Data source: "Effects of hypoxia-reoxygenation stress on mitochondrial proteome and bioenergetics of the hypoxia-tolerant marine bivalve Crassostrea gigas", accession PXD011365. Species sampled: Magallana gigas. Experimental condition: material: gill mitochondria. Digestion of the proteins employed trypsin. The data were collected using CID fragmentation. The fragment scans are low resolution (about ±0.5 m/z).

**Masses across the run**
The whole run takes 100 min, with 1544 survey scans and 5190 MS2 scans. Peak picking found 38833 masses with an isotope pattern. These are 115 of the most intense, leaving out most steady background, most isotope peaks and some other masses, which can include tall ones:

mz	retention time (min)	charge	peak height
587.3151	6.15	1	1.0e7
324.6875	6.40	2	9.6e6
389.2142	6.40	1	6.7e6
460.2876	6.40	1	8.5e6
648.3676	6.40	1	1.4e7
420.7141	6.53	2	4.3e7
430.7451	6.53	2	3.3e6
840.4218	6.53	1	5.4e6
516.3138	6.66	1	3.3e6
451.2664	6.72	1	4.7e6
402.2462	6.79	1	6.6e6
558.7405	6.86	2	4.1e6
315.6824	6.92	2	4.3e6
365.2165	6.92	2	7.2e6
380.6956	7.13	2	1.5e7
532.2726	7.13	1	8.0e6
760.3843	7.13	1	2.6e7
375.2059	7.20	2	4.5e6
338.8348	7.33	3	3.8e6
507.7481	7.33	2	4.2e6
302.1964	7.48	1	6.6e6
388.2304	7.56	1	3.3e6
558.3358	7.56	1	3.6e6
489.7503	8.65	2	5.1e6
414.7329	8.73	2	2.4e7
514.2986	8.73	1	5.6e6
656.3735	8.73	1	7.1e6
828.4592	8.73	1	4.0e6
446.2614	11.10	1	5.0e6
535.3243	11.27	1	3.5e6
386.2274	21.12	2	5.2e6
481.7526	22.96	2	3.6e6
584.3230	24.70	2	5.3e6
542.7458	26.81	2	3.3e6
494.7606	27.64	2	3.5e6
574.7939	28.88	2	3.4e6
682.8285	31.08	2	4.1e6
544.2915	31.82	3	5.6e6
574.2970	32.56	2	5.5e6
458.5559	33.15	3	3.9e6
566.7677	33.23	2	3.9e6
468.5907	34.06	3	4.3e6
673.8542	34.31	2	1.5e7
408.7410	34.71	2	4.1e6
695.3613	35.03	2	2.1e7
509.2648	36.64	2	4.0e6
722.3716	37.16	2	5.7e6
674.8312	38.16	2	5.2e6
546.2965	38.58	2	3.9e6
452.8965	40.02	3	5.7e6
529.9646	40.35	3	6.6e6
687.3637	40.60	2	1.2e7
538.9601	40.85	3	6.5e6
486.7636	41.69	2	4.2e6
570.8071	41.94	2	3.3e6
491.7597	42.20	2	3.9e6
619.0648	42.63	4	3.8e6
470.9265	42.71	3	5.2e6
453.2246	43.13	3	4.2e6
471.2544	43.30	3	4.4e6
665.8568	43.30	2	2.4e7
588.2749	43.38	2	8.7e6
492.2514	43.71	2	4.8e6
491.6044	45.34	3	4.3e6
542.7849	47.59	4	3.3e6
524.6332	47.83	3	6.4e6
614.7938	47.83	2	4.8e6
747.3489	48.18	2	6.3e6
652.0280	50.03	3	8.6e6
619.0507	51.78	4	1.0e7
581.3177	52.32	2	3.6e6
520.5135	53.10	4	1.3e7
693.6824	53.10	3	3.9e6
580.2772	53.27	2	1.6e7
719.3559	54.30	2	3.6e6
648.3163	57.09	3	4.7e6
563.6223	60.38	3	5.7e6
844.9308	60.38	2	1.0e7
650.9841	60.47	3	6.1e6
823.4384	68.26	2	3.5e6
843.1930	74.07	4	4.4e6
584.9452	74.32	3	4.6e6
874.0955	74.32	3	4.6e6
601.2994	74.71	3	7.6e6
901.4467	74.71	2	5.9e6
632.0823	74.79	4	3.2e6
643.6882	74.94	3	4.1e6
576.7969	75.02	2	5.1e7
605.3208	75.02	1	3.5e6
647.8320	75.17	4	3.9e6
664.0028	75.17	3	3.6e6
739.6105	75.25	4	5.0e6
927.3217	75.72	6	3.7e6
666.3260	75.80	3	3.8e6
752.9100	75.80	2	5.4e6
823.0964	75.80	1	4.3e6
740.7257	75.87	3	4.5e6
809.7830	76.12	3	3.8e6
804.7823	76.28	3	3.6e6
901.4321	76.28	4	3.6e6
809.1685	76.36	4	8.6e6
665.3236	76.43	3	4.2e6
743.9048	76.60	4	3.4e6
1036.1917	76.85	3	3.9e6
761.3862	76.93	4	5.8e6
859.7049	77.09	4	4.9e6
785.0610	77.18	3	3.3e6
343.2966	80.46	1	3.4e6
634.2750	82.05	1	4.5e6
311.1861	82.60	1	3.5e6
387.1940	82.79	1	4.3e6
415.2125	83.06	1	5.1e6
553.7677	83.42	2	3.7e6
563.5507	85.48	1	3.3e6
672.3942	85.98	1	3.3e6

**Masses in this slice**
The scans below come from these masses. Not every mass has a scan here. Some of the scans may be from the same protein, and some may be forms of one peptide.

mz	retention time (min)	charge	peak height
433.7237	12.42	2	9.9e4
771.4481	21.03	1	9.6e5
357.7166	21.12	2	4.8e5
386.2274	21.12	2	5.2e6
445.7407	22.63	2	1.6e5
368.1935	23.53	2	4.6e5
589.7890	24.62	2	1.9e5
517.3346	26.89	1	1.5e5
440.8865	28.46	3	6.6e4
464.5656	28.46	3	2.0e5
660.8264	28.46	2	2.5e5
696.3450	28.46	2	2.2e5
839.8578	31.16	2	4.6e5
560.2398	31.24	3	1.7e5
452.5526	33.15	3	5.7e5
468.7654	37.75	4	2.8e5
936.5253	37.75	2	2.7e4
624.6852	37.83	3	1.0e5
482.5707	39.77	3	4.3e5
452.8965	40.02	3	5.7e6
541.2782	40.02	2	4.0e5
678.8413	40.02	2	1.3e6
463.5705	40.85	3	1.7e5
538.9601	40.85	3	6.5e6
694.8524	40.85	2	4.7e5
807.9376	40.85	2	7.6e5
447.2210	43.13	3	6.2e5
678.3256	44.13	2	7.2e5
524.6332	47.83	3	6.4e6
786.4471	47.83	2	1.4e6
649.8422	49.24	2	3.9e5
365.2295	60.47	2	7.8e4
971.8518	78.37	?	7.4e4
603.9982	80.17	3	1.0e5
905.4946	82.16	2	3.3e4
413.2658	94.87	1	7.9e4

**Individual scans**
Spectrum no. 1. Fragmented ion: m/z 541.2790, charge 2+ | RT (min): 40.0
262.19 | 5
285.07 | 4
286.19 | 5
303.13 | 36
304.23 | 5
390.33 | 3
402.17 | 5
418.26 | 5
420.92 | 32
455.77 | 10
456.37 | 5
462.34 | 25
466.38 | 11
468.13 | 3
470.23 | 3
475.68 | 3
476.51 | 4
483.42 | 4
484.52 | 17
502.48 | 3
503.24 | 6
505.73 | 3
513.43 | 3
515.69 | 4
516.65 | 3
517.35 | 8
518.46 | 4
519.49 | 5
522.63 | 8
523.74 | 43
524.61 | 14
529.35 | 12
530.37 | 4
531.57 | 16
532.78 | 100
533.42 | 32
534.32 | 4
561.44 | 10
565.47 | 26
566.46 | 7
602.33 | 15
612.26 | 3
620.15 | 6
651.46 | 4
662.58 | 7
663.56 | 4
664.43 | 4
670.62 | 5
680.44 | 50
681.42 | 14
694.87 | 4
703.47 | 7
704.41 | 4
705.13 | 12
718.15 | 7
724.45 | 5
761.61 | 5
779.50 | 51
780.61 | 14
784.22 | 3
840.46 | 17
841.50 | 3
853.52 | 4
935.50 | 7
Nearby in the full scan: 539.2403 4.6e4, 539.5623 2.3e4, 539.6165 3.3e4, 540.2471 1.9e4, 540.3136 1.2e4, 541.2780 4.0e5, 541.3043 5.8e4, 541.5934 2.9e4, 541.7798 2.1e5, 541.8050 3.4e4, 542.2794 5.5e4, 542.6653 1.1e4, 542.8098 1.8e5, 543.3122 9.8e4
Ions assigned:
mz,ion
466.38,y(3)+ +YRK
565.47,y(4)+ +V
680.44,y(5)+ +D
779.50,y(6)+ +V
455.77,y(7)++ +M
484.52,y(8)++ +G
303.13,b(3)+ +NGM
402.17,b(4)+ +V
517.35,b(5)+ +D
935.50,b(8)+ +VYR
285.07,b(3)-H2O+
286.19,b(3)-NH3+
566.46,y(4)+ iso1
681.42,y(5)+ iso1
780.61,y(6)+ iso1
Call: NGMVDVYRK
Confidence: almost certain, 99%
Competing matches: nothing close

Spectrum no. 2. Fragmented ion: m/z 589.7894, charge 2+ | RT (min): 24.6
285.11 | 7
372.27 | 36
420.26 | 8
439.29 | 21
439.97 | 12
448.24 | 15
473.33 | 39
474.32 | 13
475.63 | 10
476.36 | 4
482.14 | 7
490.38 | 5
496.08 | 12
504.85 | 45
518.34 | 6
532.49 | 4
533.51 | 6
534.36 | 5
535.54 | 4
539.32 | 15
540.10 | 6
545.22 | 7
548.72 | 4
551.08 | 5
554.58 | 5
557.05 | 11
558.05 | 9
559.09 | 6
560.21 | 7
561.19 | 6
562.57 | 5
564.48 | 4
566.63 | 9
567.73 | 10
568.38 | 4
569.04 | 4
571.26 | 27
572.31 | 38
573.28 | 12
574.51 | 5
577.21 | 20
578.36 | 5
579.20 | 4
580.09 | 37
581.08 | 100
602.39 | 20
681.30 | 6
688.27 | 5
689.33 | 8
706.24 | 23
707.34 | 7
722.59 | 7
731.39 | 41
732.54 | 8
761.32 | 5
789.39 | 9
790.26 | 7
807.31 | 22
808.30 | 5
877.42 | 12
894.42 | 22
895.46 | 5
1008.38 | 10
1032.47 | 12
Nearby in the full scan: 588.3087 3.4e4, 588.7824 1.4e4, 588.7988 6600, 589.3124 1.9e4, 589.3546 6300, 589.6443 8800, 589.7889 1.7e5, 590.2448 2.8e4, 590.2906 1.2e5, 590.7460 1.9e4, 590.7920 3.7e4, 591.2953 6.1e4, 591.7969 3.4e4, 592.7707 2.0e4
Ions assigned:
mz,ion
372.27,y(3)+ +PQK
473.33,y(4)+ +T
602.39,y(5)+ +E
731.39,y(6)+ +E
894.42,y(7)+ +Y
1008.38,y(8)+ +N
504.85,y(8)++
285.11,b(3)+ +GLN
448.24,b(4)+ +Y
577.21,b(5)+ +E
706.24,b(6)+ +E
807.31,b(7)+ +T
1032.47,b(9)+ +PQ
877.42,y(7)-NH3+
560.21,b(5)-NH3+
688.27,b(6)-H2O+
689.33,b(6)-NH3+
789.39,b(7)-H2O+
420.26,a(4)+
581.08,precursor-H2O++
474.32,y(4)+ iso1
578.36,b(5)+ iso1
707.34,b(6)+ iso1
732.54,y(6)+ iso1
808.30,b(7)+ iso1
895.46,y(7)+ iso1
Call: GLNYEETPQK
Confidence: almost certain, 99%
Competing matches: nothing close

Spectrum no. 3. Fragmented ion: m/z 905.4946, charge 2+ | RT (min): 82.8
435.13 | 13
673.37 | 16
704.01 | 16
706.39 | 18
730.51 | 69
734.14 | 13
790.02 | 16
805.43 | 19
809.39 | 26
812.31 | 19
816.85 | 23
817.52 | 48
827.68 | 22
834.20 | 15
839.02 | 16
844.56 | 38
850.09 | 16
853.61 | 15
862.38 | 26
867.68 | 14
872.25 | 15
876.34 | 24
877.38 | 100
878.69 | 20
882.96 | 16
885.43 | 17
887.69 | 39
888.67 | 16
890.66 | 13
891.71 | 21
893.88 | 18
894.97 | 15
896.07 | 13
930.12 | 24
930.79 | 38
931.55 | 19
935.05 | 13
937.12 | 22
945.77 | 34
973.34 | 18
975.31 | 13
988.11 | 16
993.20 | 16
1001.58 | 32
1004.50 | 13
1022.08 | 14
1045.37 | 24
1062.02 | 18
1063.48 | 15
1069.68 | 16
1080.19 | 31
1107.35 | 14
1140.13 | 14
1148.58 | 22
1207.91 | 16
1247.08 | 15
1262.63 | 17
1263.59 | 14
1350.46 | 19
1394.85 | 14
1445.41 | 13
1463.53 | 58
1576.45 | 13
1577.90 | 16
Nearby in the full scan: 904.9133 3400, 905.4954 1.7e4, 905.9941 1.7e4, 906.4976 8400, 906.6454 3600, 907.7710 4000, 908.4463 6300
Ions assigned:
mz,ion
673.37,y(7)+
730.51,y(8)+ +G
817.52,y(9)+ +S
930.79,y(10)+ +L
1001.58,y(11)+ +A
1148.58,y(12)+ +F
1262.63,y(13)+ +N
805.43,y(16)++ +FAE
809.39,b(7)+
1080.19,b(10)+ +ALS
1350.46,b(14)+
1463.53,b(15)+ +I
862.38,b(8)-H2O+
975.31,b(9)-H2O+
1063.48,b(10)-NH3+
1263.59,y(13)+ iso1
Call: LSFAENFALSGAAAIISK
Confidence: almost certain, 99%
Competing matches: nothing close

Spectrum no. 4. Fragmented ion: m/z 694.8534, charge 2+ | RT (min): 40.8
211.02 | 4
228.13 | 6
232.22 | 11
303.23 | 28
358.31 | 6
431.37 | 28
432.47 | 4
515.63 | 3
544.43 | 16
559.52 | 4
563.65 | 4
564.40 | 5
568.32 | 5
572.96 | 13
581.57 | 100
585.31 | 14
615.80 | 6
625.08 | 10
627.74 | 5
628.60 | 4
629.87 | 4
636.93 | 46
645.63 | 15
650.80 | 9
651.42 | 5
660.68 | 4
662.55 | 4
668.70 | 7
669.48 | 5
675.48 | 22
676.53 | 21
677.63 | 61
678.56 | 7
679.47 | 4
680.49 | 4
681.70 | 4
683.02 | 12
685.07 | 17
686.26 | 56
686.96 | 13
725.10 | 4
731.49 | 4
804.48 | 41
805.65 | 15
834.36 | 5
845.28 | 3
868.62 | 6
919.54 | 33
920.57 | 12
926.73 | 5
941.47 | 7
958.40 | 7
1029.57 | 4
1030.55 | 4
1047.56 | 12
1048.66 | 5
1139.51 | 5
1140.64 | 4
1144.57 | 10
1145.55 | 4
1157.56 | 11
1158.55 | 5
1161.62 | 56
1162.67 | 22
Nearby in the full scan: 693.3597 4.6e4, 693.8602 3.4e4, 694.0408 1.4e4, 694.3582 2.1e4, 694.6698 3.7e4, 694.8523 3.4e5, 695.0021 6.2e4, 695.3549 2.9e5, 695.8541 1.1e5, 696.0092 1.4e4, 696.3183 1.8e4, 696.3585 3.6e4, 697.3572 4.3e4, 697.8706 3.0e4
Ions assigned:
mz,ion
232.22,y(2)+ +GR
303.23,y(3)+ +A
431.37,y(4)+ +K
544.43,y(5)+ +L
675.48,y(6)+ +M
804.48,y(7)+ +E
919.54,y(8)+ +D
1047.56,y(9)+ +Q
1161.62,y(10)+ +N
581.57,y(10)++
645.63,y(11)++ +Q
228.13,b(2)+ +VQ
585.31,b(5)+ +NQD
845.28,b(7)+ +EM
958.40,b(8)+ +L
1157.56,b(10)+ +KA
1029.57,y(9)-H2O+
1144.57,y(10)-NH3+
568.32,b(5)-NH3+
941.47,b(8)-NH3+
1139.51,b(10)-H2O+
686.26,precursor-H2O++
432.47,y(4)+ iso1
805.65,y(7)+ iso1
920.57,y(8)+ iso1
1048.66,y(9)+ iso1
1145.55,y(10)-NH3+ iso1
1158.55,b(10)+ iso1
1162.67,y(10)+ iso1
Call: VQNQDEMLKAGR
Confidence: almost certain, 99%
Competing matches: nothing close

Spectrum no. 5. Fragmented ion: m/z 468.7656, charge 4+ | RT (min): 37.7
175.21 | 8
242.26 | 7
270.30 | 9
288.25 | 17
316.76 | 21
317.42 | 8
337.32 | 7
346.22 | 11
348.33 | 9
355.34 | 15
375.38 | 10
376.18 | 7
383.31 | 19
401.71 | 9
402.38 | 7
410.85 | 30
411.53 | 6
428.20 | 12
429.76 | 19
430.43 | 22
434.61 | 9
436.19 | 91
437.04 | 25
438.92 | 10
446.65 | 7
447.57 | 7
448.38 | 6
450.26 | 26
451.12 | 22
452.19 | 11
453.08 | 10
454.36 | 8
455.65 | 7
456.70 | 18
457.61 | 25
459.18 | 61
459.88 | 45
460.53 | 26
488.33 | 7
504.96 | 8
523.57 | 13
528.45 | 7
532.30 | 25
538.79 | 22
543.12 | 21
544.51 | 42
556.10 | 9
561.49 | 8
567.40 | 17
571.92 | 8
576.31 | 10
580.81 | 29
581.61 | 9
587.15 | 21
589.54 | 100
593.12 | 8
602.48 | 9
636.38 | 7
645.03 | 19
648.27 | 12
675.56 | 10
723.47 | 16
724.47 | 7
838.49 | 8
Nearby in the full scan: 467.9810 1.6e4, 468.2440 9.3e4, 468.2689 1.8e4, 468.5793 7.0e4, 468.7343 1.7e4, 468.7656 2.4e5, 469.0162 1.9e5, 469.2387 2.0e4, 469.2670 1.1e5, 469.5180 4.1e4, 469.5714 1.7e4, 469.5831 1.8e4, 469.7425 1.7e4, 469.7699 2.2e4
Ions assigned:
mz,ion
175.21,y(1)+ +R
410.85,y(7)++
532.30,y(9)++ +QD
589.54,y(10)++ +N
436.19,y(11)+++ +Q
242.26,b(2)+ +IK
355.34,b(3)+ +L
567.40,b(5)+ +LV
348.33,b(6)++ +Q
459.18,y(8)-H2O++
337.32,b(3)-H2O+
450.26,b(4)-H2O+
544.51,y(5)+ or y(14)+++
Call: IKLLVQNQDEM(+15.99)LKAGR
Confidence: almost certain, 99%
Competing matches: nothing close

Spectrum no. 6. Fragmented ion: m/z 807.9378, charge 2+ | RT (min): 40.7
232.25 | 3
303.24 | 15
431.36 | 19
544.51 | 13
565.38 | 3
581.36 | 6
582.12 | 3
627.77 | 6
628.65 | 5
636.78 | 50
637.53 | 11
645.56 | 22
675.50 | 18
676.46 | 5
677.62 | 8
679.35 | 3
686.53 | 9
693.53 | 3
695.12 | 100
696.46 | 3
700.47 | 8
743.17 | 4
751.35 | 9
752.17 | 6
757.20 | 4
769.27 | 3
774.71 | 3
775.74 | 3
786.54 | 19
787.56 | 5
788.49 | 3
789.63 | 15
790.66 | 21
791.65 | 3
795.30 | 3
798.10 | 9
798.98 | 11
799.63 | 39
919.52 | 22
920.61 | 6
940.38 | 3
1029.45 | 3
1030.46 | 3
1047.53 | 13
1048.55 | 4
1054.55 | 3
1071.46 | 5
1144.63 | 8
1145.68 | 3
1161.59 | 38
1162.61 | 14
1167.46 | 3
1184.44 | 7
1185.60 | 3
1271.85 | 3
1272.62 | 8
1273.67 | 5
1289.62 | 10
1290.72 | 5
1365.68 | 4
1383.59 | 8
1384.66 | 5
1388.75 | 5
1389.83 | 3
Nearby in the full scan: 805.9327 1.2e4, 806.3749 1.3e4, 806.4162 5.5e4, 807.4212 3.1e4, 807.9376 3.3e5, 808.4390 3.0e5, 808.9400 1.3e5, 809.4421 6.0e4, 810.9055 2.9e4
Relative to scan 4, this peptide measures about 226.17 Da heavier. The two peak together, so the shorter may have broken off the longer in the ion source. Recurring here: scan 4's y(4)+, y(5)+, y(6)+, y(8)+, y(9)+, y(10)+, y(10)++ and y(11)++. Moved by the same mass: scan 4's b(7)+ to 1071.46 (b(9)+ here).
Ions assigned:
mz,ion
232.25,y(2)+ +GR
303.24,y(3)+ +A
431.36,y(4)+ +K
544.51,y(5)+ +L
675.50,y(6)+ +M
919.52,y(8)+ +DE
1047.53,y(9)+ +Q
1161.59,y(10)+ +N
581.36,y(10)++
1289.62,y(11)+ +Q
645.56,y(11)++
1388.75,y(12)+ +V
695.12,y(12)++
751.35,y(13)++ +L
696.46,b(6)+
940.38,b(8)+ +DE
1071.46,b(9)+ +M
786.54,y(7)-H2O+
1030.46,y(9)-NH3+
1144.63,y(10)-NH3+
1272.62,y(11)-NH3+
679.35,b(6)-NH3+
1054.55,b(9)-NH3+
1365.68,b(12)-H2O+
798.98,precursor-H2O++
676.46,y(6)+ iso1
920.61,y(8)+ iso1
1048.55,y(9)+ iso1
1145.68,y(10)-NH3+ iso1
1162.61,y(10)+ iso1
1273.67,y(11)-NH3+ iso1
1290.72,y(11)+ iso1
1389.83,y(12)+ iso1
Call: LLVQNQDEMLKAGR
Confidence: almost certain, 99%
Competing matches: nothing close

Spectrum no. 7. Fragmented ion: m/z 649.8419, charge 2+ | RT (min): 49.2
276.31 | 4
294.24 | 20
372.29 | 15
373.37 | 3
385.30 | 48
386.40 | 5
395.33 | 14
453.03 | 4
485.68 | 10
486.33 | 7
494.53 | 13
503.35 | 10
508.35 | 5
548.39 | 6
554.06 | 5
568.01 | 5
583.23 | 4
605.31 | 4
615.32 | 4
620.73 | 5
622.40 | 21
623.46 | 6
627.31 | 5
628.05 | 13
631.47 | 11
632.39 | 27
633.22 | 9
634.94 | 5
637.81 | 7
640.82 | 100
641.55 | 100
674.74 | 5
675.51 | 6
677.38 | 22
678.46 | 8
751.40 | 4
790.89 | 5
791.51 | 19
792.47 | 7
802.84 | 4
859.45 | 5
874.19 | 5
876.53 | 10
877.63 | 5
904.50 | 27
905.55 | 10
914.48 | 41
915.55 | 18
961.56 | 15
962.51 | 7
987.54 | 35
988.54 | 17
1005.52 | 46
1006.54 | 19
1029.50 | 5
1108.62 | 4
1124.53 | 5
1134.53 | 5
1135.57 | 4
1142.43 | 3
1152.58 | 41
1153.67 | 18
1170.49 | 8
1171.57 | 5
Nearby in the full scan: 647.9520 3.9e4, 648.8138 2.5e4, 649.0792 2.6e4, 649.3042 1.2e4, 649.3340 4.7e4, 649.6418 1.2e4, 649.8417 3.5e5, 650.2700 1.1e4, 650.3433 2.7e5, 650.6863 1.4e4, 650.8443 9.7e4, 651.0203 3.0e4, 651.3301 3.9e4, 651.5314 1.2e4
Ions assigned:
mz,ion
294.24,y(2)+ +FK
395.33,y(3)+ +T
508.35,y(4)+ +L
622.40,y(5)+ +N
751.40,y(6)+ +E
914.48,y(7)+ +Y
1029.50,y(8)+ +D
385.30,b(3)+ +RLD
548.39,b(4)+ +Y
677.38,b(5)+ +E
791.51,b(6)+ +N
904.50,b(7)+ +L
1005.52,b(8)+ +T
503.35,b(8)++
1152.58,b(9)+ +F
276.31,y(2)-H2O+
605.31,y(5)-NH3+
987.54,b(8)-H2O+
1134.53,b(9)-H2O+
876.53,a(7)+
640.82,precursor-H2O++
386.40,b(3)+ iso1
623.46,y(5)+ iso1
678.46,b(5)+ iso1
792.47,b(6)+ iso1
905.55,b(7)+ iso1
915.55,y(7)+ iso1
1006.54,b(8)+ iso1
1153.67,b(9)+ iso1
Call: RLDYENLTFK
Confidence: almost certain, 99%
Competing matches: nothing close

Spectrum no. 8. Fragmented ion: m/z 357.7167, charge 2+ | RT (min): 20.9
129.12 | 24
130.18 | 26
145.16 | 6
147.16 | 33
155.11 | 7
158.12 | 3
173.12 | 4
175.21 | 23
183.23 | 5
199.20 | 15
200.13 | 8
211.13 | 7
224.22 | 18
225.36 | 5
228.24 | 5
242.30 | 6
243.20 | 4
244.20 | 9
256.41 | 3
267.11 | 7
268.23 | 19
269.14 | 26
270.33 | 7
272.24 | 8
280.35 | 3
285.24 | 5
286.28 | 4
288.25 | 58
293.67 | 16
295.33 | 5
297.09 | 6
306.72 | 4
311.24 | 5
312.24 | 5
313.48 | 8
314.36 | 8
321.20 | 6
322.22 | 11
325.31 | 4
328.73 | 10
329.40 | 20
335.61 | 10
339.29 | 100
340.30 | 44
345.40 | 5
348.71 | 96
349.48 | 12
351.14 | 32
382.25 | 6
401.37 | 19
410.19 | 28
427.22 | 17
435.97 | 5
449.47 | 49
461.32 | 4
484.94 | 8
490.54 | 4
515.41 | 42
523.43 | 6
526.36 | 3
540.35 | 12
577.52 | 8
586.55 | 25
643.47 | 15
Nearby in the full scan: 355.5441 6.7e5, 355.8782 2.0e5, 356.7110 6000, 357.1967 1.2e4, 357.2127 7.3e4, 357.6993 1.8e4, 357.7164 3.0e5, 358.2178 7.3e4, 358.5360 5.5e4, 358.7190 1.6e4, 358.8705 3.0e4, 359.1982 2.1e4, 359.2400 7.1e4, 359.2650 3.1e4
Ions assigned:
mz,ion
175.21,y(1)+ +R
288.25,y(2)+ +L
401.37,y(3)+ +I
515.41,y(4)+ +N
586.55,y(5)+ +A
293.67,y(5)++
643.47,y(6)+ +G
322.22,y(6)++
129.12,b(2)+ +AG
314.36,b(4)+ +AN
427.22,b(5)+ +I
540.35,b(6)+ +L
158.12,y(1)-NH3+
410.19,b(5)-NH3+
523.43,b(6)-NH3+
348.71,precursor-H2O++
Call: AGANILR
Confidence: almost certain, 99%
Competing matches: nothing close

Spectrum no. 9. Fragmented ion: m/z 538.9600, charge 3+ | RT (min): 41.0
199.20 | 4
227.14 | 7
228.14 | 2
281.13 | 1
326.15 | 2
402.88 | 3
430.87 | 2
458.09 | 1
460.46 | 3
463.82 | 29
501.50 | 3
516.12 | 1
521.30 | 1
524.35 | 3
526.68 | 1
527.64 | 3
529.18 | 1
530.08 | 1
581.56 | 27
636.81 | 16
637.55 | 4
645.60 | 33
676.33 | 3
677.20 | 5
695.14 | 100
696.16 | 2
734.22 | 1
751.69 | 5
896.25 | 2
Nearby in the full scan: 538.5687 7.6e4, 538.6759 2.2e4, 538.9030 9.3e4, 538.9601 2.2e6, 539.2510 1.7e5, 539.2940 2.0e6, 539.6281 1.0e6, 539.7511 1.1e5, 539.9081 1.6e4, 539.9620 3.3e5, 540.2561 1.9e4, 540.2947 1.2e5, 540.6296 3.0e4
The same neutral mass as scan 6, in a different charge state and at about the same time. Shared peaks include scan 6's y(10)++, y(11)++, y(12)++ and y(13)++.
Ions assigned:
mz,ion
402.88,y(7)++
460.46,y(8)++ +D
524.35,y(9)++ +Q
581.56,y(10)++ +N
645.60,y(11)++ +Q
695.14,y(12)++ +V
463.82,y(12)+++
751.69,y(13)++ +L
501.50,y(13)+++
227.14,b(2)+ +LL
199.20,a(2)+
636.81,y(11)-NH3++ or y(11)-H2O++
Call: LLVQNQDEMLKAGR
Confidence: almost certain, 99%
Competing matches: nothing close

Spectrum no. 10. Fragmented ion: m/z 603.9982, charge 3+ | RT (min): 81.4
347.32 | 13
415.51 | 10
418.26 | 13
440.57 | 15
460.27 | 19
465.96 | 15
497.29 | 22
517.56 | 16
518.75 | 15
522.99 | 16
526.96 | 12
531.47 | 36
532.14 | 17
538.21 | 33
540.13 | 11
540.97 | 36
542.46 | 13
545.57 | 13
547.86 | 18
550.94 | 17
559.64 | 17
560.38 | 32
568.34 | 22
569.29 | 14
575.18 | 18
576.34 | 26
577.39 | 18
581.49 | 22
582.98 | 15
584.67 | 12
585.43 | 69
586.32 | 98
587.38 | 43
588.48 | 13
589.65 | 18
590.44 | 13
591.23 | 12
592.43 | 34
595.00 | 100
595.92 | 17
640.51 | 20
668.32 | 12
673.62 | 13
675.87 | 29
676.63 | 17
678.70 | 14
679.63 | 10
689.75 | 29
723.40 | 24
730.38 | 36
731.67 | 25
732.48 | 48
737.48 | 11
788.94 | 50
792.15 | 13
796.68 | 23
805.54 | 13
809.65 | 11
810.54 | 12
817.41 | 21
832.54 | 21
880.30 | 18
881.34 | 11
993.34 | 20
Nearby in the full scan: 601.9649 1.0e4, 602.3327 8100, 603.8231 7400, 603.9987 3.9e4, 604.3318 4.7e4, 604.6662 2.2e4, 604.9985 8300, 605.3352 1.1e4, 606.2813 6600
Same neutral mass as scan 3, at another charge. The peaks in common include that scan's y(8)+, y(9)+ and y(16)++.
Ions assigned:
mz,ion
347.32,y(3)+ +ISK
460.27,y(4)+ +I
531.47,y(5)+ +A
730.38,y(8)+ +GAA
817.41,y(9)+ +S
465.96,y(10)++ +L
805.54,y(16)++
880.30,b(8)+
993.34,b(9)+ +L
497.29,b(9)++
540.97,b(10)++ +S
640.51,b(13)++ +GAA
675.87,b(14)++ +A
788.94,b(16)++ +II
832.54,b(17)++ +S
560.38,b(11)-H2O++
881.34,b(8)+ iso1
Call: LSFAENFALSGAAAIISK
Confidence: almost certain, 99%
Competing matches: nothing close

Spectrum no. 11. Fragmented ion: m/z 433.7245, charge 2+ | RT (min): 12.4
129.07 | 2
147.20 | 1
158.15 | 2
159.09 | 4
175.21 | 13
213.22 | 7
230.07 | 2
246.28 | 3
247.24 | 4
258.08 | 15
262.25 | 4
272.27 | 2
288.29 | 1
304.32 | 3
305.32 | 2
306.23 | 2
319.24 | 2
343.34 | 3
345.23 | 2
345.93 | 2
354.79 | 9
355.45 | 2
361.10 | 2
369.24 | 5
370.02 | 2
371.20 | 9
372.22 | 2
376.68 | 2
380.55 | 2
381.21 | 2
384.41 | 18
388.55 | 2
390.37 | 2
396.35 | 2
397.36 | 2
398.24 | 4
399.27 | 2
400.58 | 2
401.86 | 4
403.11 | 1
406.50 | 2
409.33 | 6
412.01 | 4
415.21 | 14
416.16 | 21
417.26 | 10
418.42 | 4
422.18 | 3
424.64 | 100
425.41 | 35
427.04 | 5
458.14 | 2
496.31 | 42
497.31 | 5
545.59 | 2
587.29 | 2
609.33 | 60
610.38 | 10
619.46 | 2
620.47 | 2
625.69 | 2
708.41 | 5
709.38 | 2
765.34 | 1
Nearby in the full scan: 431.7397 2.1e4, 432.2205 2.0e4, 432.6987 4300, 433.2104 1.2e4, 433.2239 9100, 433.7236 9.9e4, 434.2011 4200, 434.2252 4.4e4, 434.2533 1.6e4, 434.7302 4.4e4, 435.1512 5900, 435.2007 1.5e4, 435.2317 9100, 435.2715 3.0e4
Ions assigned:
mz,ion
175.21,y(1)+ +R
262.25,y(2)+ +S
409.33,y(3)+ +M(+15.99)
496.31,y(4)+ +S
609.33,y(5)+ +L
708.41,y(6)+ +V
354.79,y(6)++
159.09,b(2)+ +TG
258.08,b(3)+ +V
371.20,b(4)+ +L
458.14,b(5)+ +S
158.15,y(1)-NH3+
587.29,b(6)-H2O+
343.34,a(4)+
424.64,precursor-H2O++
372.22,b(4)+ iso1
497.31,y(4)+ iso1
610.38,y(5)+ iso1
709.38,y(6)+ iso1
Call: TGVLSM(+15.99)SR
Confidence: almost certain, 99%
Competing matches: nothing close

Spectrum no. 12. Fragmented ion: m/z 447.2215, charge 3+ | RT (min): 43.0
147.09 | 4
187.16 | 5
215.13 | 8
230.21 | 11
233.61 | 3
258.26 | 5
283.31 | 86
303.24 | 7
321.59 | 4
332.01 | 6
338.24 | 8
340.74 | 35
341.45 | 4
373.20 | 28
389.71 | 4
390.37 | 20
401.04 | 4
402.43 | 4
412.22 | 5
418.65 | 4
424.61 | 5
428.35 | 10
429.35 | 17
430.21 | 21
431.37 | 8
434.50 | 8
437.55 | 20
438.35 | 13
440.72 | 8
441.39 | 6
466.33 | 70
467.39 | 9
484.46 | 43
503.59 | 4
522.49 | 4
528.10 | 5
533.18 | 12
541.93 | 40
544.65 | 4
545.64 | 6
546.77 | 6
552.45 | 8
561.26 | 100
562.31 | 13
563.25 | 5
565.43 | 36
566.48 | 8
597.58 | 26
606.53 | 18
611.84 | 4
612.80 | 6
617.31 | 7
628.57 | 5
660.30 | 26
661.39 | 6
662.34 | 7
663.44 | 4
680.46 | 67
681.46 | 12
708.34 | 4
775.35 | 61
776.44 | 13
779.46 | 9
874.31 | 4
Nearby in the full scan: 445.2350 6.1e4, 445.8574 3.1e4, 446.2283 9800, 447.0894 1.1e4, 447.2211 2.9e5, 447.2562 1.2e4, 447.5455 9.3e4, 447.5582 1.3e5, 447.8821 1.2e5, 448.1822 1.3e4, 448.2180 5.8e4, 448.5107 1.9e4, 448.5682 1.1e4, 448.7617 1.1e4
Compared with scan 1, the neutral mass is about 258.10 Da heavier. The peaks in common include scan 1's y(3)+, y(4)+, y(5)+, y(6)+ and y(8)++. Shifted by that mass: scan 1's b(3)+ to 561.26 (b(5)+ here), b(4)+ to 660.30 (b(6)+ here), b(5)+ to 775.35 (b(7)+ here).
Ions assigned:
mz,ion
147.09,y(1)+ +K
303.24,y(2)+ +R
466.33,y(3)+ +Y
565.43,y(4)+ +V
283.31,y(4)++
680.46,y(5)+ +D
340.74,y(5)++
779.46,y(6)+ +V
390.37,y(6)++
484.46,y(8)++ +GM
373.20,b(3)+ +(-17.03)-QFN
430.21,b(4)+ +G
561.26,b(5)+ +M
660.30,b(6)+ +V
775.35,b(7)+ +D
597.58,b(10)++ +VYR
412.22,b(4)-H2O+
431.37,b(4)+ iso1
467.39,y(3)+ iso1
562.31,b(5)+ iso1
566.48,y(4)+ iso1
661.39,b(6)+ iso1
681.46,y(5)+ iso1
776.44,b(7)+ iso1
Call: (-17.03)-QFNGMVDVYRK
Confidence: almost certain, 99%
Competing matches: nothing close

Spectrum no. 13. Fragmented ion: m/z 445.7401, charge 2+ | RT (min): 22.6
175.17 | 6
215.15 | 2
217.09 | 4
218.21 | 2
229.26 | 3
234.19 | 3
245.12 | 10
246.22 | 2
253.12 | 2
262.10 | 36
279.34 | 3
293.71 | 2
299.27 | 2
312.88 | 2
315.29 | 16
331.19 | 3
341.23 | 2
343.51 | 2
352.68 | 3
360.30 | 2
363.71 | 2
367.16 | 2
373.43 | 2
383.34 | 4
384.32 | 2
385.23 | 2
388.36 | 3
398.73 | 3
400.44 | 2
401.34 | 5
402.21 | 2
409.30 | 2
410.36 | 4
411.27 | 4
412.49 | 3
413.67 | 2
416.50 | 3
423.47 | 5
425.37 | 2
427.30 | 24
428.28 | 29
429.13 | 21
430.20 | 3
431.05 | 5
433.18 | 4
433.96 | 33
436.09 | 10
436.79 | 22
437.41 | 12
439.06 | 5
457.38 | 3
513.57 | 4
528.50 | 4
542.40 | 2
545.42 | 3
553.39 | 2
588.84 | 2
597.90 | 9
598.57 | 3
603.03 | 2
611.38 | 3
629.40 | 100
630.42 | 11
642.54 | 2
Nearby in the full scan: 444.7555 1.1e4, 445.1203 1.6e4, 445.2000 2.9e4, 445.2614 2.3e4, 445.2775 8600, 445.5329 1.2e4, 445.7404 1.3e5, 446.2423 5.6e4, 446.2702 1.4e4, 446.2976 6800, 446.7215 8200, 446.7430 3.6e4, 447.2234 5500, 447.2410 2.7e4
Ions assigned: none made
Call: unassigned

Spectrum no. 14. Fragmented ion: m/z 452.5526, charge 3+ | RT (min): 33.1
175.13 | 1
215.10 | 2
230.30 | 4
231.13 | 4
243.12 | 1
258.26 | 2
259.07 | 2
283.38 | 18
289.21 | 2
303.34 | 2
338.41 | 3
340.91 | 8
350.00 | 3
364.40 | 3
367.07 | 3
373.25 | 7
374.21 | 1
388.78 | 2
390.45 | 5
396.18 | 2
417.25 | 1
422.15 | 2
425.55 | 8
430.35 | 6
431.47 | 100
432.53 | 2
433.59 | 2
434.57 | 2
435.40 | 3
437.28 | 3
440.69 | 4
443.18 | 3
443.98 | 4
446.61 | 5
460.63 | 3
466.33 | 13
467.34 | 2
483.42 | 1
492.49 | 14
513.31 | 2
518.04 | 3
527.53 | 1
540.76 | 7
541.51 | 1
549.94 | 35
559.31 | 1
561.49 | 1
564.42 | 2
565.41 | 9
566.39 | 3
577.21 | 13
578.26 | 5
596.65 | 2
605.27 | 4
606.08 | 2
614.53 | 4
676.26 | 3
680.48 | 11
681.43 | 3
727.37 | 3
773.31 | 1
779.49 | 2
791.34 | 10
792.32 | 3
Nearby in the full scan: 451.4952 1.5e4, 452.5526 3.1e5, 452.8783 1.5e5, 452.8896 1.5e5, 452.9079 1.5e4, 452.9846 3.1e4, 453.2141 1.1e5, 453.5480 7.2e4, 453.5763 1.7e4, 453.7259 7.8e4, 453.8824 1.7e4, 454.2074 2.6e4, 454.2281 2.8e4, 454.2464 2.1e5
Against scan 12, this peptide measures about 15.99 Da heavier. The peaks in common include scan 12's b(4)+, y(3)+, y(4)+, y(4)++, y(5)+, y(5)++, y(6)+ and y(6)++. Shifted by that mass, divided by the ion's charge: scan 12's b(5)+ to 577.21, b(6)+ to 676.26, b(7)+ to 791.34, y(8)++ to 492.49.
Ions assigned:
mz,ion
466.33,y(3)+ +YRK
565.41,y(4)+ +V
283.38,y(4)++
680.48,y(5)+ +D
340.91,y(5)++
779.49,y(6)+ +V
390.45,y(6)++
492.49,y(8)++ +GM(+15.99)
373.25,b(3)+ +(-17.03)-QFN
430.35,b(4)+ +G
577.21,b(5)+ +M(+15.99)
289.21,b(5)++
676.26,b(6)+ +V
791.34,b(7)+ +D
374.21,b(3)+ iso1
467.34,y(3)+ iso1
566.39,y(4)+ iso1
578.26,b(5)+ iso1
681.43,y(5)+ iso1
792.32,b(7)+ iso1
Call: (-17.03)-QFNGM(+15.99)VDVYRK
Confidence: almost certain, 99%
Competing matches: nothing close

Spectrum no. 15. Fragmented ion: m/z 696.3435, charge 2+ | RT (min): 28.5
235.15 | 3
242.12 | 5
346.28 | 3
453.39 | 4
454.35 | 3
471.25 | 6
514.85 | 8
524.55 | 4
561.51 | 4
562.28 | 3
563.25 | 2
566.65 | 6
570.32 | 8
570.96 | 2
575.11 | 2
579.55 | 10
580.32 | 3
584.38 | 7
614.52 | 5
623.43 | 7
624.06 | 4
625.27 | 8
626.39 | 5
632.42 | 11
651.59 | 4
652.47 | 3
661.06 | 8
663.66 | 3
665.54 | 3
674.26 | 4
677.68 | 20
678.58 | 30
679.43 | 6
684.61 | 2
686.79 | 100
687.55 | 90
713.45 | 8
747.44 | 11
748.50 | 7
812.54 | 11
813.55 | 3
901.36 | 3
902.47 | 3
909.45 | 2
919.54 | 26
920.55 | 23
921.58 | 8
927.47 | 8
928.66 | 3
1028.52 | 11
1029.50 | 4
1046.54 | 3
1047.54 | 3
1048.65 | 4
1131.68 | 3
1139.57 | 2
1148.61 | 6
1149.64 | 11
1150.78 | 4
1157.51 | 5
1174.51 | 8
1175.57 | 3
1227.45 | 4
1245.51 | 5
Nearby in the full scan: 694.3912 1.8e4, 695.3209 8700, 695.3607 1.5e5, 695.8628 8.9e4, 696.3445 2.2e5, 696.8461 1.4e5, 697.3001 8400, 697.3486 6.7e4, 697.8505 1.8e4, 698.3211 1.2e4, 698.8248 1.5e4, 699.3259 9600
Ions assigned:
mz,ion
346.28,y(3)+ +KAK
584.38,y(5)+ +TH
713.45,y(6)+ +E
812.54,y(7)+ +V
927.47,y(8)+ +D
1028.52,y(9)+ +T
579.55,y(10)++ +E
235.15,b(2)+ +AY
909.45,b(8)+
1046.54,b(9)+ +H
1174.51,b(10)+ +K
1245.51,b(11)+ +A
1139.57,y(10)-H2O+
570.32,y(10)-H2O++
514.85,y(9)++ or b(9)-H2O++
813.55,y(7)+ iso1
928.66,y(8)+ iso1
1029.50,y(9)+ iso1
1175.57,b(10)+ iso1
Call: AYETDVETHKAK
Confidence: almost certain, 99%
Competing matches: nothing close

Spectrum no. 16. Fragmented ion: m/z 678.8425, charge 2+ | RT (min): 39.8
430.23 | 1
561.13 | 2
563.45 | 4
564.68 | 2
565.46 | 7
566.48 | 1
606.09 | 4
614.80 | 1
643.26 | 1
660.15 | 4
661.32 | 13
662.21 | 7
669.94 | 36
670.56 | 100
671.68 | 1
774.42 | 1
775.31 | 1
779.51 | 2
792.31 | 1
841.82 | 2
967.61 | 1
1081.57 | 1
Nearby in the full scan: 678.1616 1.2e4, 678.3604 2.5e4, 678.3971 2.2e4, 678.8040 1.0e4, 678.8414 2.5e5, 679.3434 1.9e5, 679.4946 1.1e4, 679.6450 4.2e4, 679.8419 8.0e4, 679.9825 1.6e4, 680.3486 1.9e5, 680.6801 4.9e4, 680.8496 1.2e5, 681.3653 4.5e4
Ions assigned:
mz,ion
565.46,y(4)+
430.23,b(4)-NH3+
774.42,b(7)-H2O+
669.94,precursor-H2O++
566.48,y(4)+ iso1
Call: QFNGMVDVYRK
Confidence: almost certain, 99%
Competing matches: nothing close

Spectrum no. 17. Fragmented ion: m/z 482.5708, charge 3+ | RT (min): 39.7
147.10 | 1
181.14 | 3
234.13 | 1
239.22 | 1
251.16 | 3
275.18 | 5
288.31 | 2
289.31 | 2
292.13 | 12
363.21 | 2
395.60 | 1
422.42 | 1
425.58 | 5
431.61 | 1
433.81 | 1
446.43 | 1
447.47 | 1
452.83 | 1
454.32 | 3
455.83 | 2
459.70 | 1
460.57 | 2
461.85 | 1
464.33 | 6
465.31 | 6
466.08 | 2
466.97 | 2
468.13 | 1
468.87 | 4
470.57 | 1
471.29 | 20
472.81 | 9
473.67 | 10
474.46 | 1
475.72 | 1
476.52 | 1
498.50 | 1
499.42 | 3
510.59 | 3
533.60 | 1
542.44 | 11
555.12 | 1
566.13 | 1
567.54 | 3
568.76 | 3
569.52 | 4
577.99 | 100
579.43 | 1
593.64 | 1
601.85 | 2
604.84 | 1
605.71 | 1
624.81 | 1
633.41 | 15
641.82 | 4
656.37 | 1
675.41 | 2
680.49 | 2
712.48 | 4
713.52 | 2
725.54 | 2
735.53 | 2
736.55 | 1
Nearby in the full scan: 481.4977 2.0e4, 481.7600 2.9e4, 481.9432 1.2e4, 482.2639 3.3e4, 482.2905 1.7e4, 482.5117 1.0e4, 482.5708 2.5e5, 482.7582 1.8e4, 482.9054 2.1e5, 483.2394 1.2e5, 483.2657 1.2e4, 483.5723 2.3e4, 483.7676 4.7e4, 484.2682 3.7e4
Ions assigned:
mz,ion
499.42,y(5)+
468.87,y(8)++ +WNH
542.44,y(9)++ +F
577.99,y(10)++ +A
292.13,b(2)+ +YQ
275.18,b(2)-NH3+
Call: YQAFWNHPTGPK
Confidence: almost certain, 99%
Competing matches: nothing close

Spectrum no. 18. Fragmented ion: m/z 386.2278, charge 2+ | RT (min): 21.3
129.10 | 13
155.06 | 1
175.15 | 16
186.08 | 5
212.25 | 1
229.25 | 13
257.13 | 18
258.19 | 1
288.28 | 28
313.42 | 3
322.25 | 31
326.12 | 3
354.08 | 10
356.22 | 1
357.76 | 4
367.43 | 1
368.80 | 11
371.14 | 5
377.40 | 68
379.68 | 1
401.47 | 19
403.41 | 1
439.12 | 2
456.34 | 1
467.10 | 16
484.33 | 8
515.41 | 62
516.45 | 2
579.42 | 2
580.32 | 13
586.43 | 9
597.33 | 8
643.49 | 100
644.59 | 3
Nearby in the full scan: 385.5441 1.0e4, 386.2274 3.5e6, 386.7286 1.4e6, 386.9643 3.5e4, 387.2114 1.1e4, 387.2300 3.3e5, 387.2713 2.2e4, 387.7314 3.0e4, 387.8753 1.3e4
Against scan 8, this peptide measures about 57.02 Da heavier. The two peak together, so the shorter may have broken off the longer in the ion source. Recurring here: scan 8's y(1)+, y(2)+, y(3)+, y(4)+, y(5)+, y(6)+ and y(6)++. Moved by the same mass: scan 8's b(2)+ to 186.08 (b(3)+ here), b(4)+ to 371.14 (b(5)+ here), b(5)+ to 484.33 (b(6)+ here), b(6)+ to 597.33 (b(7)+ here).
Ions assigned:
mz,ion
175.15,y(1)+ +R
288.28,y(2)+ +L
401.47,y(3)+ +I
515.41,y(4)+ +N
586.43,y(5)+ +A
643.49,y(6)+ +G
322.25,y(6)++
357.76,y(7)++ +A
129.10,b(2)+ +GA
186.08,b(3)+ +G
257.13,b(4)+ +A
371.14,b(5)+ +N
484.33,b(6)+ +I
597.33,b(7)+ +L
579.42,b(7)-H2O+
580.32,b(7)-NH3+
377.40,precursor-H2O++
516.45,y(4)+ iso1
644.59,y(6)+ iso1
Call: GAGANILR
Confidence: almost certain, 99%
Competing matches: nothing close

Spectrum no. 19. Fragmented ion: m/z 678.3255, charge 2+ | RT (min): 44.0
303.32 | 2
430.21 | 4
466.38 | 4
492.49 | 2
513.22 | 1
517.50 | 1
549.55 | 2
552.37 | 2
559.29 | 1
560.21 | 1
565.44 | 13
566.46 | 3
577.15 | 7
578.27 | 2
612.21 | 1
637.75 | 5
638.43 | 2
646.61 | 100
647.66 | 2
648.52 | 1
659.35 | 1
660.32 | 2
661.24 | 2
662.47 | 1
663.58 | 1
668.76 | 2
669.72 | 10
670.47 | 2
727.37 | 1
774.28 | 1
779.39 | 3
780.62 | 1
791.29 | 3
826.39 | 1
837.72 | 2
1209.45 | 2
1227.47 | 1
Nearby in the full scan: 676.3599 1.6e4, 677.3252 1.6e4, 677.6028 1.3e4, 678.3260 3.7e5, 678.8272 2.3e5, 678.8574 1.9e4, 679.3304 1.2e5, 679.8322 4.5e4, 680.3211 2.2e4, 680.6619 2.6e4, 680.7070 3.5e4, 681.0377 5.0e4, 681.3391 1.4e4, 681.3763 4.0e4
Same neutral mass as scan 14, in a different charge state, but 11 min later. The peaks in common include scan 14's b(4)+, b(5)+, b(7)+, y(3)+, y(4)+ and y(6)+.
Ions assigned:
mz,ion
466.38,y(3)+ +YRK
565.44,y(4)+ +V
779.39,y(6)+ +VD
430.21,b(4)+
577.15,b(5)+ +M(+15.99)
791.29,b(7)+ +VD
566.46,y(4)+ iso1
578.27,b(5)+ iso1
Call: (-17.03)-QFNGM(+15.99)VDVYRK
Confidence: almost certain, 99%
Competing matches: nothing close

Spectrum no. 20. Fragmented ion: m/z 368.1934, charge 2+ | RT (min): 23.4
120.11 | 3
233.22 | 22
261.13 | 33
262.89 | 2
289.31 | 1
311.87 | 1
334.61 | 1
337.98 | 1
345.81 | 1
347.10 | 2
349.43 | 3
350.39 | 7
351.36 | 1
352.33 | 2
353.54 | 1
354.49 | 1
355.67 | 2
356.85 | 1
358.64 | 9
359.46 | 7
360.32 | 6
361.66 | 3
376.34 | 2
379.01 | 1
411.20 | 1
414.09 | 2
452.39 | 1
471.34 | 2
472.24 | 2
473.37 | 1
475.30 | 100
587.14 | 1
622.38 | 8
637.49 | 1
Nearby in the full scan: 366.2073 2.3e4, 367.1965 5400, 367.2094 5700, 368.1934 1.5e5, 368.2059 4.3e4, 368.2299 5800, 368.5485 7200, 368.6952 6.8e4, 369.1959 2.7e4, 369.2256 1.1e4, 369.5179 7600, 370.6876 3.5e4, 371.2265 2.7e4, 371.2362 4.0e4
Ions assigned: none made
Call: no peptide assigned

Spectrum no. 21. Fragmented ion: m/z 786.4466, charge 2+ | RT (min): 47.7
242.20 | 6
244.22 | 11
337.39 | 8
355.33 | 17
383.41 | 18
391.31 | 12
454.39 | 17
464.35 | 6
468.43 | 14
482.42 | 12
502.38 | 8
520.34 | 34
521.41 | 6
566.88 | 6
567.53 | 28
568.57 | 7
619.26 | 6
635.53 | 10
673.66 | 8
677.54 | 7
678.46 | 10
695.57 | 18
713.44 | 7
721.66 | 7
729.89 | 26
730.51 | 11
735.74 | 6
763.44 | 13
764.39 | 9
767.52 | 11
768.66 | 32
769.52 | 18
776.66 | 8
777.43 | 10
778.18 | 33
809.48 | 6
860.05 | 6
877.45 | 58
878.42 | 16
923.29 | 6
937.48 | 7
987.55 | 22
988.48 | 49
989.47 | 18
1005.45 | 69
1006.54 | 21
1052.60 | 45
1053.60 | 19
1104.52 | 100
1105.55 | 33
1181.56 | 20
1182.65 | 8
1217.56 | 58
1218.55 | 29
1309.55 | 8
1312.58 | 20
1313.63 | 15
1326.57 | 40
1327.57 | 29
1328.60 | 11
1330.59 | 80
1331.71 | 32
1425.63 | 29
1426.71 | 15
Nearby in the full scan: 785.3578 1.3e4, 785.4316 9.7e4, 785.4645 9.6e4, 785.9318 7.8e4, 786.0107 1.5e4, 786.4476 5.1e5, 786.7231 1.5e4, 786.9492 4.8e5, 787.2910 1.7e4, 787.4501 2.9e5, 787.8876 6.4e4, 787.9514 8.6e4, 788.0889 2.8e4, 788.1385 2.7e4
Ions assigned:
mz,ion
391.31,y(3)+ +MLK
520.34,y(4)+ +E
635.53,y(5)+ +D
763.44,y(6)+ +Q
877.45,y(7)+ +N
1005.45,y(8)+ +Q
1104.52,y(9)+ +V
1217.56,y(10)+ +L
1330.59,y(11)+ +L
729.89,y(12)++ +K
355.33,b(3)+ +IKL
468.43,b(4)+ +L
567.53,b(5)+ +V
695.57,b(6)+ +Q
809.48,b(7)+ +N
937.48,b(8)+ +Q
1052.60,b(9)+ +D
1181.56,b(10)+ +E
1312.58,b(11)+ +M
1425.63,b(12)+ +L
713.44,b(12)++
502.38,y(4)-H2O+
337.39,b(3)-H2O+
677.54,b(6)-H2O+
678.46,b(6)-NH3+
777.43,precursor-H2O++
521.41,y(4)+ iso1
568.57,b(5)+ iso1
878.42,y(7)+ iso1
1006.54,y(8)+ iso1
1053.60,b(9)+ iso1
1105.55,y(9)+ iso1
1182.65,b(10)+ iso1
1218.55,y(10)+ iso1
1313.63,b(11)+ iso1
1331.71,y(11)+ iso1
1426.71,b(12)+ iso1
Call: IKLLVQNQDEMLK
Confidence: almost certain, 99%
Competing matches: nothing close

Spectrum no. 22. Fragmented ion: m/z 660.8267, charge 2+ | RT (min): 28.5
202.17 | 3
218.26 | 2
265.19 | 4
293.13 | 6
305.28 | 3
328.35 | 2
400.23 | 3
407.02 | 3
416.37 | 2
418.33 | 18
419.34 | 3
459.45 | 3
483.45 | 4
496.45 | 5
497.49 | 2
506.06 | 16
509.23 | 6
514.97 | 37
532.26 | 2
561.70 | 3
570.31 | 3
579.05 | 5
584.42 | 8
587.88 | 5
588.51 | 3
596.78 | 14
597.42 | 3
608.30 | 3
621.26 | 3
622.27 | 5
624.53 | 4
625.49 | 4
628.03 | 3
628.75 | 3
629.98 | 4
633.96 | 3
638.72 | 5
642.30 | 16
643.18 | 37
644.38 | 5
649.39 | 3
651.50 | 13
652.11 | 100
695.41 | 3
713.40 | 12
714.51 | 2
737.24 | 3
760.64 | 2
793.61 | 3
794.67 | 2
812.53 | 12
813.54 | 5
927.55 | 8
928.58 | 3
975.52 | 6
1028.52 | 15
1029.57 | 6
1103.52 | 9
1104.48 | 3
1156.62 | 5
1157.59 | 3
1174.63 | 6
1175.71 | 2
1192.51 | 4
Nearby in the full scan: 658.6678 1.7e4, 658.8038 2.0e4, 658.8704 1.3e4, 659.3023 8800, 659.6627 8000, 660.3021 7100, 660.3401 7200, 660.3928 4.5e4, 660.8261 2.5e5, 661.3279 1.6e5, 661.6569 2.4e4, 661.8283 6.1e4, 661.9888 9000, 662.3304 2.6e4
Compared with scan 15, this peptide measures about 71.03 Da lighter. The two peak together, so the shorter may have broken off the longer in the ion source. Shared peaks include scan 15's y(5)+, y(6)+, y(7)+, y(8)+ and y(9)+. Moved by the same mass: scan 15's b(9)+ to 975.52 (b(8)+ here), b(10)+ to 1103.52 (b(9)+ here), b(11)+ to 1174.63 (b(10)+ here).
Ions assigned:
mz,ion
218.26,y(2)+ +AK
483.45,y(4)+ +HK
584.42,y(5)+ +T
713.40,y(6)+ +E
812.53,y(7)+ +V
927.55,y(8)+ +D
1028.52,y(9)+ +T
514.97,y(9)++
293.13,b(2)+ +YE
509.23,b(4)+ +TD
608.30,b(5)+ +V
975.52,b(8)+ +ETH
1103.52,b(9)+ +K
1174.63,b(10)+ +A
328.35,y(3)-H2O+
695.41,y(6)-H2O+
506.06,y(9)-H2O++
1156.62,b(10)-H2O+
265.19,a(2)+
652.11,precursor-H2O++
714.51,y(6)+ iso1
813.54,y(7)+ iso1
928.58,y(8)+ iso1
1029.57,y(9)+ iso1
1104.48,b(9)+ iso1
1175.71,b(10)+ iso1
Call: YETDVETHKAK
Confidence: almost certain, 99%
Competing matches: nothing close

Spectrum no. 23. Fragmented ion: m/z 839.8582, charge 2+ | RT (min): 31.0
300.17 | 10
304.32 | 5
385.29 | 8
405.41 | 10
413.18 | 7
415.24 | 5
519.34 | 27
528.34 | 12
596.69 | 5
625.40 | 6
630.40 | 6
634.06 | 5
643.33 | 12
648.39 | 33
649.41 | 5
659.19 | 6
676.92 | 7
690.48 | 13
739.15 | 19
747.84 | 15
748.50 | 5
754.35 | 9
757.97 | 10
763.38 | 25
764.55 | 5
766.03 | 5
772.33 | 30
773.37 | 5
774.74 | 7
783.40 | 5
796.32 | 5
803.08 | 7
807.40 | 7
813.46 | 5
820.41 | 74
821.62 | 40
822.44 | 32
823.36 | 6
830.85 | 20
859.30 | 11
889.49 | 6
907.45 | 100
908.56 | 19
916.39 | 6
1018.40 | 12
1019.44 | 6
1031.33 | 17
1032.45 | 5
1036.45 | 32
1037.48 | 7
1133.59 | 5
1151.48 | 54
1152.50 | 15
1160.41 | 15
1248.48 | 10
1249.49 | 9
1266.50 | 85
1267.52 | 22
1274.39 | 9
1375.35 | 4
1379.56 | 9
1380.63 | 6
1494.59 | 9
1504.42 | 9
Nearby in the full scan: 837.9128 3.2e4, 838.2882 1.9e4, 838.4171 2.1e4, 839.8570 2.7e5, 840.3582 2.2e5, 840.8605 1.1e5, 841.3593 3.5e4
Ions assigned:
mz,ion
304.32,y(2)+ +ER
405.41,y(3)+ +T
519.34,y(4)+ +N
648.39,y(5)+ +E
763.38,y(6)+ +D
820.41,y(7)+ +G
907.45,y(8)+ +S
1036.45,y(9)+ +E
1151.48,y(10)+ +D
1266.50,y(11)+ +D
1379.56,y(12)+ +I
690.48,y(12)++
1494.59,y(13)+ +D
747.84,y(13)++
783.40,y(14)++ +A
300.17,b(3)+ +LAD
413.18,b(4)+ +I
528.34,b(5)+ +D
643.33,b(6)+ +D
772.33,b(7)+ +E
859.30,b(8)+ +S
916.39,b(9)+ +G
1031.33,b(10)+ +D
1160.41,b(11)+ +E
1274.39,b(12)+ +N
630.40,y(5)-H2O+
889.49,y(8)-H2O+
1018.40,y(9)-H2O+
1133.59,y(10)-H2O+
1248.48,y(11)-H2O+
625.40,b(6)-H2O+
754.35,b(7)-H2O+
385.29,a(4)+
830.85,precursor-H2O++
649.41,y(5)+ iso1
764.55,y(6)+ iso1
773.37,b(7)+ iso1
908.56,y(8)+ iso1
1032.45,b(10)+ iso1
1037.48,y(9)+ iso1
1152.50,y(10)+ iso1
1267.52,y(11)+ iso1
1380.63,y(12)+ iso1
Call: LADIDDESGDENTER
Confidence: almost certain, 99%
Competing matches: nothing close

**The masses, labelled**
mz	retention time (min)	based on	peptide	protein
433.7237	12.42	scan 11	TGVLSM(+15.99)SR	Cadherin-23 (K1PXB6)
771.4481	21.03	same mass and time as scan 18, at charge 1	GAGANILR	ADP/ATP translocase (K1R0Y9)
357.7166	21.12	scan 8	AGANILR	ADP/ATP translocase (K1R0Y9)
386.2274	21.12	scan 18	GAGANILR	ADP/ATP translocase (K1R0Y9)
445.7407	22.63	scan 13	not assigned	-
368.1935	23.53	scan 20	not assigned	-
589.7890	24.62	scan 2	GLNYEETPQK	Cadherin-23 (K1PXB6)
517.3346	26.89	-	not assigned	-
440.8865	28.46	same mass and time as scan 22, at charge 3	YETDVETHKAK	Transporter (A0A8W8I280)
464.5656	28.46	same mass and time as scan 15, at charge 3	AYETDVETHKAK	Transporter (A0A8W8I280)
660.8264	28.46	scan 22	YETDVETHKAK	Transporter (A0A8W8I280)
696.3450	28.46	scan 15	AYETDVETHKAK	Transporter (A0A8W8I280)
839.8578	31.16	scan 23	LADIDDESGDENTER	Transporter (A0A8W8I280)
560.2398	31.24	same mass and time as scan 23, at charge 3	LADIDDESGDENTER	Transporter (A0A8W8I280)
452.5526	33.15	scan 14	(-17.03)-QFNGM(+15.99)VDVYRK	ADP/ATP translocase (K1R0Y9)
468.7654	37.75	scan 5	IKLLVQNQDEM(+15.99)LKAGR	ADP/ATP translocase (K1R0Y9)
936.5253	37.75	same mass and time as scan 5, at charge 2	IKLLVQNQDEM(+15.99)LKAGR	ADP/ATP translocase (K1R0Y9)
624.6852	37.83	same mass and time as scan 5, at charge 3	IKLLVQNQDEM(+15.99)LKAGR	ADP/ATP translocase (K1R0Y9)
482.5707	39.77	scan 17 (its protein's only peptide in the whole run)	YQAFWNHPTGPK	Mitochondrial pyruvate carrier (A0A8W8JEA2) (rests on one peptide)
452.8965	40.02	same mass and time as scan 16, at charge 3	QFNGMVDVYRK	ADP/ATP translocase (K1R0Y9)
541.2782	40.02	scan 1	NGMVDVYRK	ADP/ATP translocase (K1R0Y9)
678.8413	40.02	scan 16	QFNGMVDVYRK	ADP/ATP translocase (K1R0Y9)
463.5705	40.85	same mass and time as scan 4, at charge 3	VQNQDEMLKAGR	ADP/ATP translocase (K1R0Y9)
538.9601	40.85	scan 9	LLVQNQDEMLKAGR	ADP/ATP translocase (K1R0Y9)
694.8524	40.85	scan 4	VQNQDEMLKAGR	ADP/ATP translocase (K1R0Y9)
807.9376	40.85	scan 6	LLVQNQDEMLKAGR	ADP/ATP translocase (K1R0Y9)
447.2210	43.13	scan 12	(-17.03)-QFNGMVDVYRK	ADP/ATP translocase (K1R0Y9)
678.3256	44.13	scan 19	(-17.03)-QFNGM(+15.99)VDVYRK	ADP/ATP translocase (K1R0Y9)
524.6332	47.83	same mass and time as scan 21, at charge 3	IKLLVQNQDEMLK	ADP/ATP translocase (K1R0Y9)
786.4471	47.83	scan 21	IKLLVQNQDEMLK	ADP/ATP translocase (K1R0Y9)
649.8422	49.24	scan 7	RLDYENLTFK	Cadherin-23 (K1PXB6)
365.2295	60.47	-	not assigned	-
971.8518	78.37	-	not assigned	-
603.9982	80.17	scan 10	LSFAENFALSGAAAIISK	ADP/ATP translocase (K1R0Y9)
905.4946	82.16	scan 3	LSFAENFALSGAAAIISK	ADP/ATP translocase (K1R0Y9)
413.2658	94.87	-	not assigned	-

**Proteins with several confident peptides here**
- Scans 1, 3, 4, 5, 6, 8, 9, 10, 12, 14, 16, 18, 19 and 21: 9 peptides of ADP/ATP translocase (CGI_10025401, K1R0Y9, Magallana gigas). These scans cover residues 6-23, 32-47, 155-165 and 271-278 of its 306 residues.
- Scans 2, 7 and 11: 3 peptides of Cadherin-23 (CGI_10025805, K1PXB6, Magallana gigas). These scans cover residues 716-733 and 1057-1066 of its 1872 residues.
- Scans 15, 22 and 23: 3 peptides of Transporter (A0A8W8I280, Magallana gigas). These scans cover residues 3-29 of its 674 residues.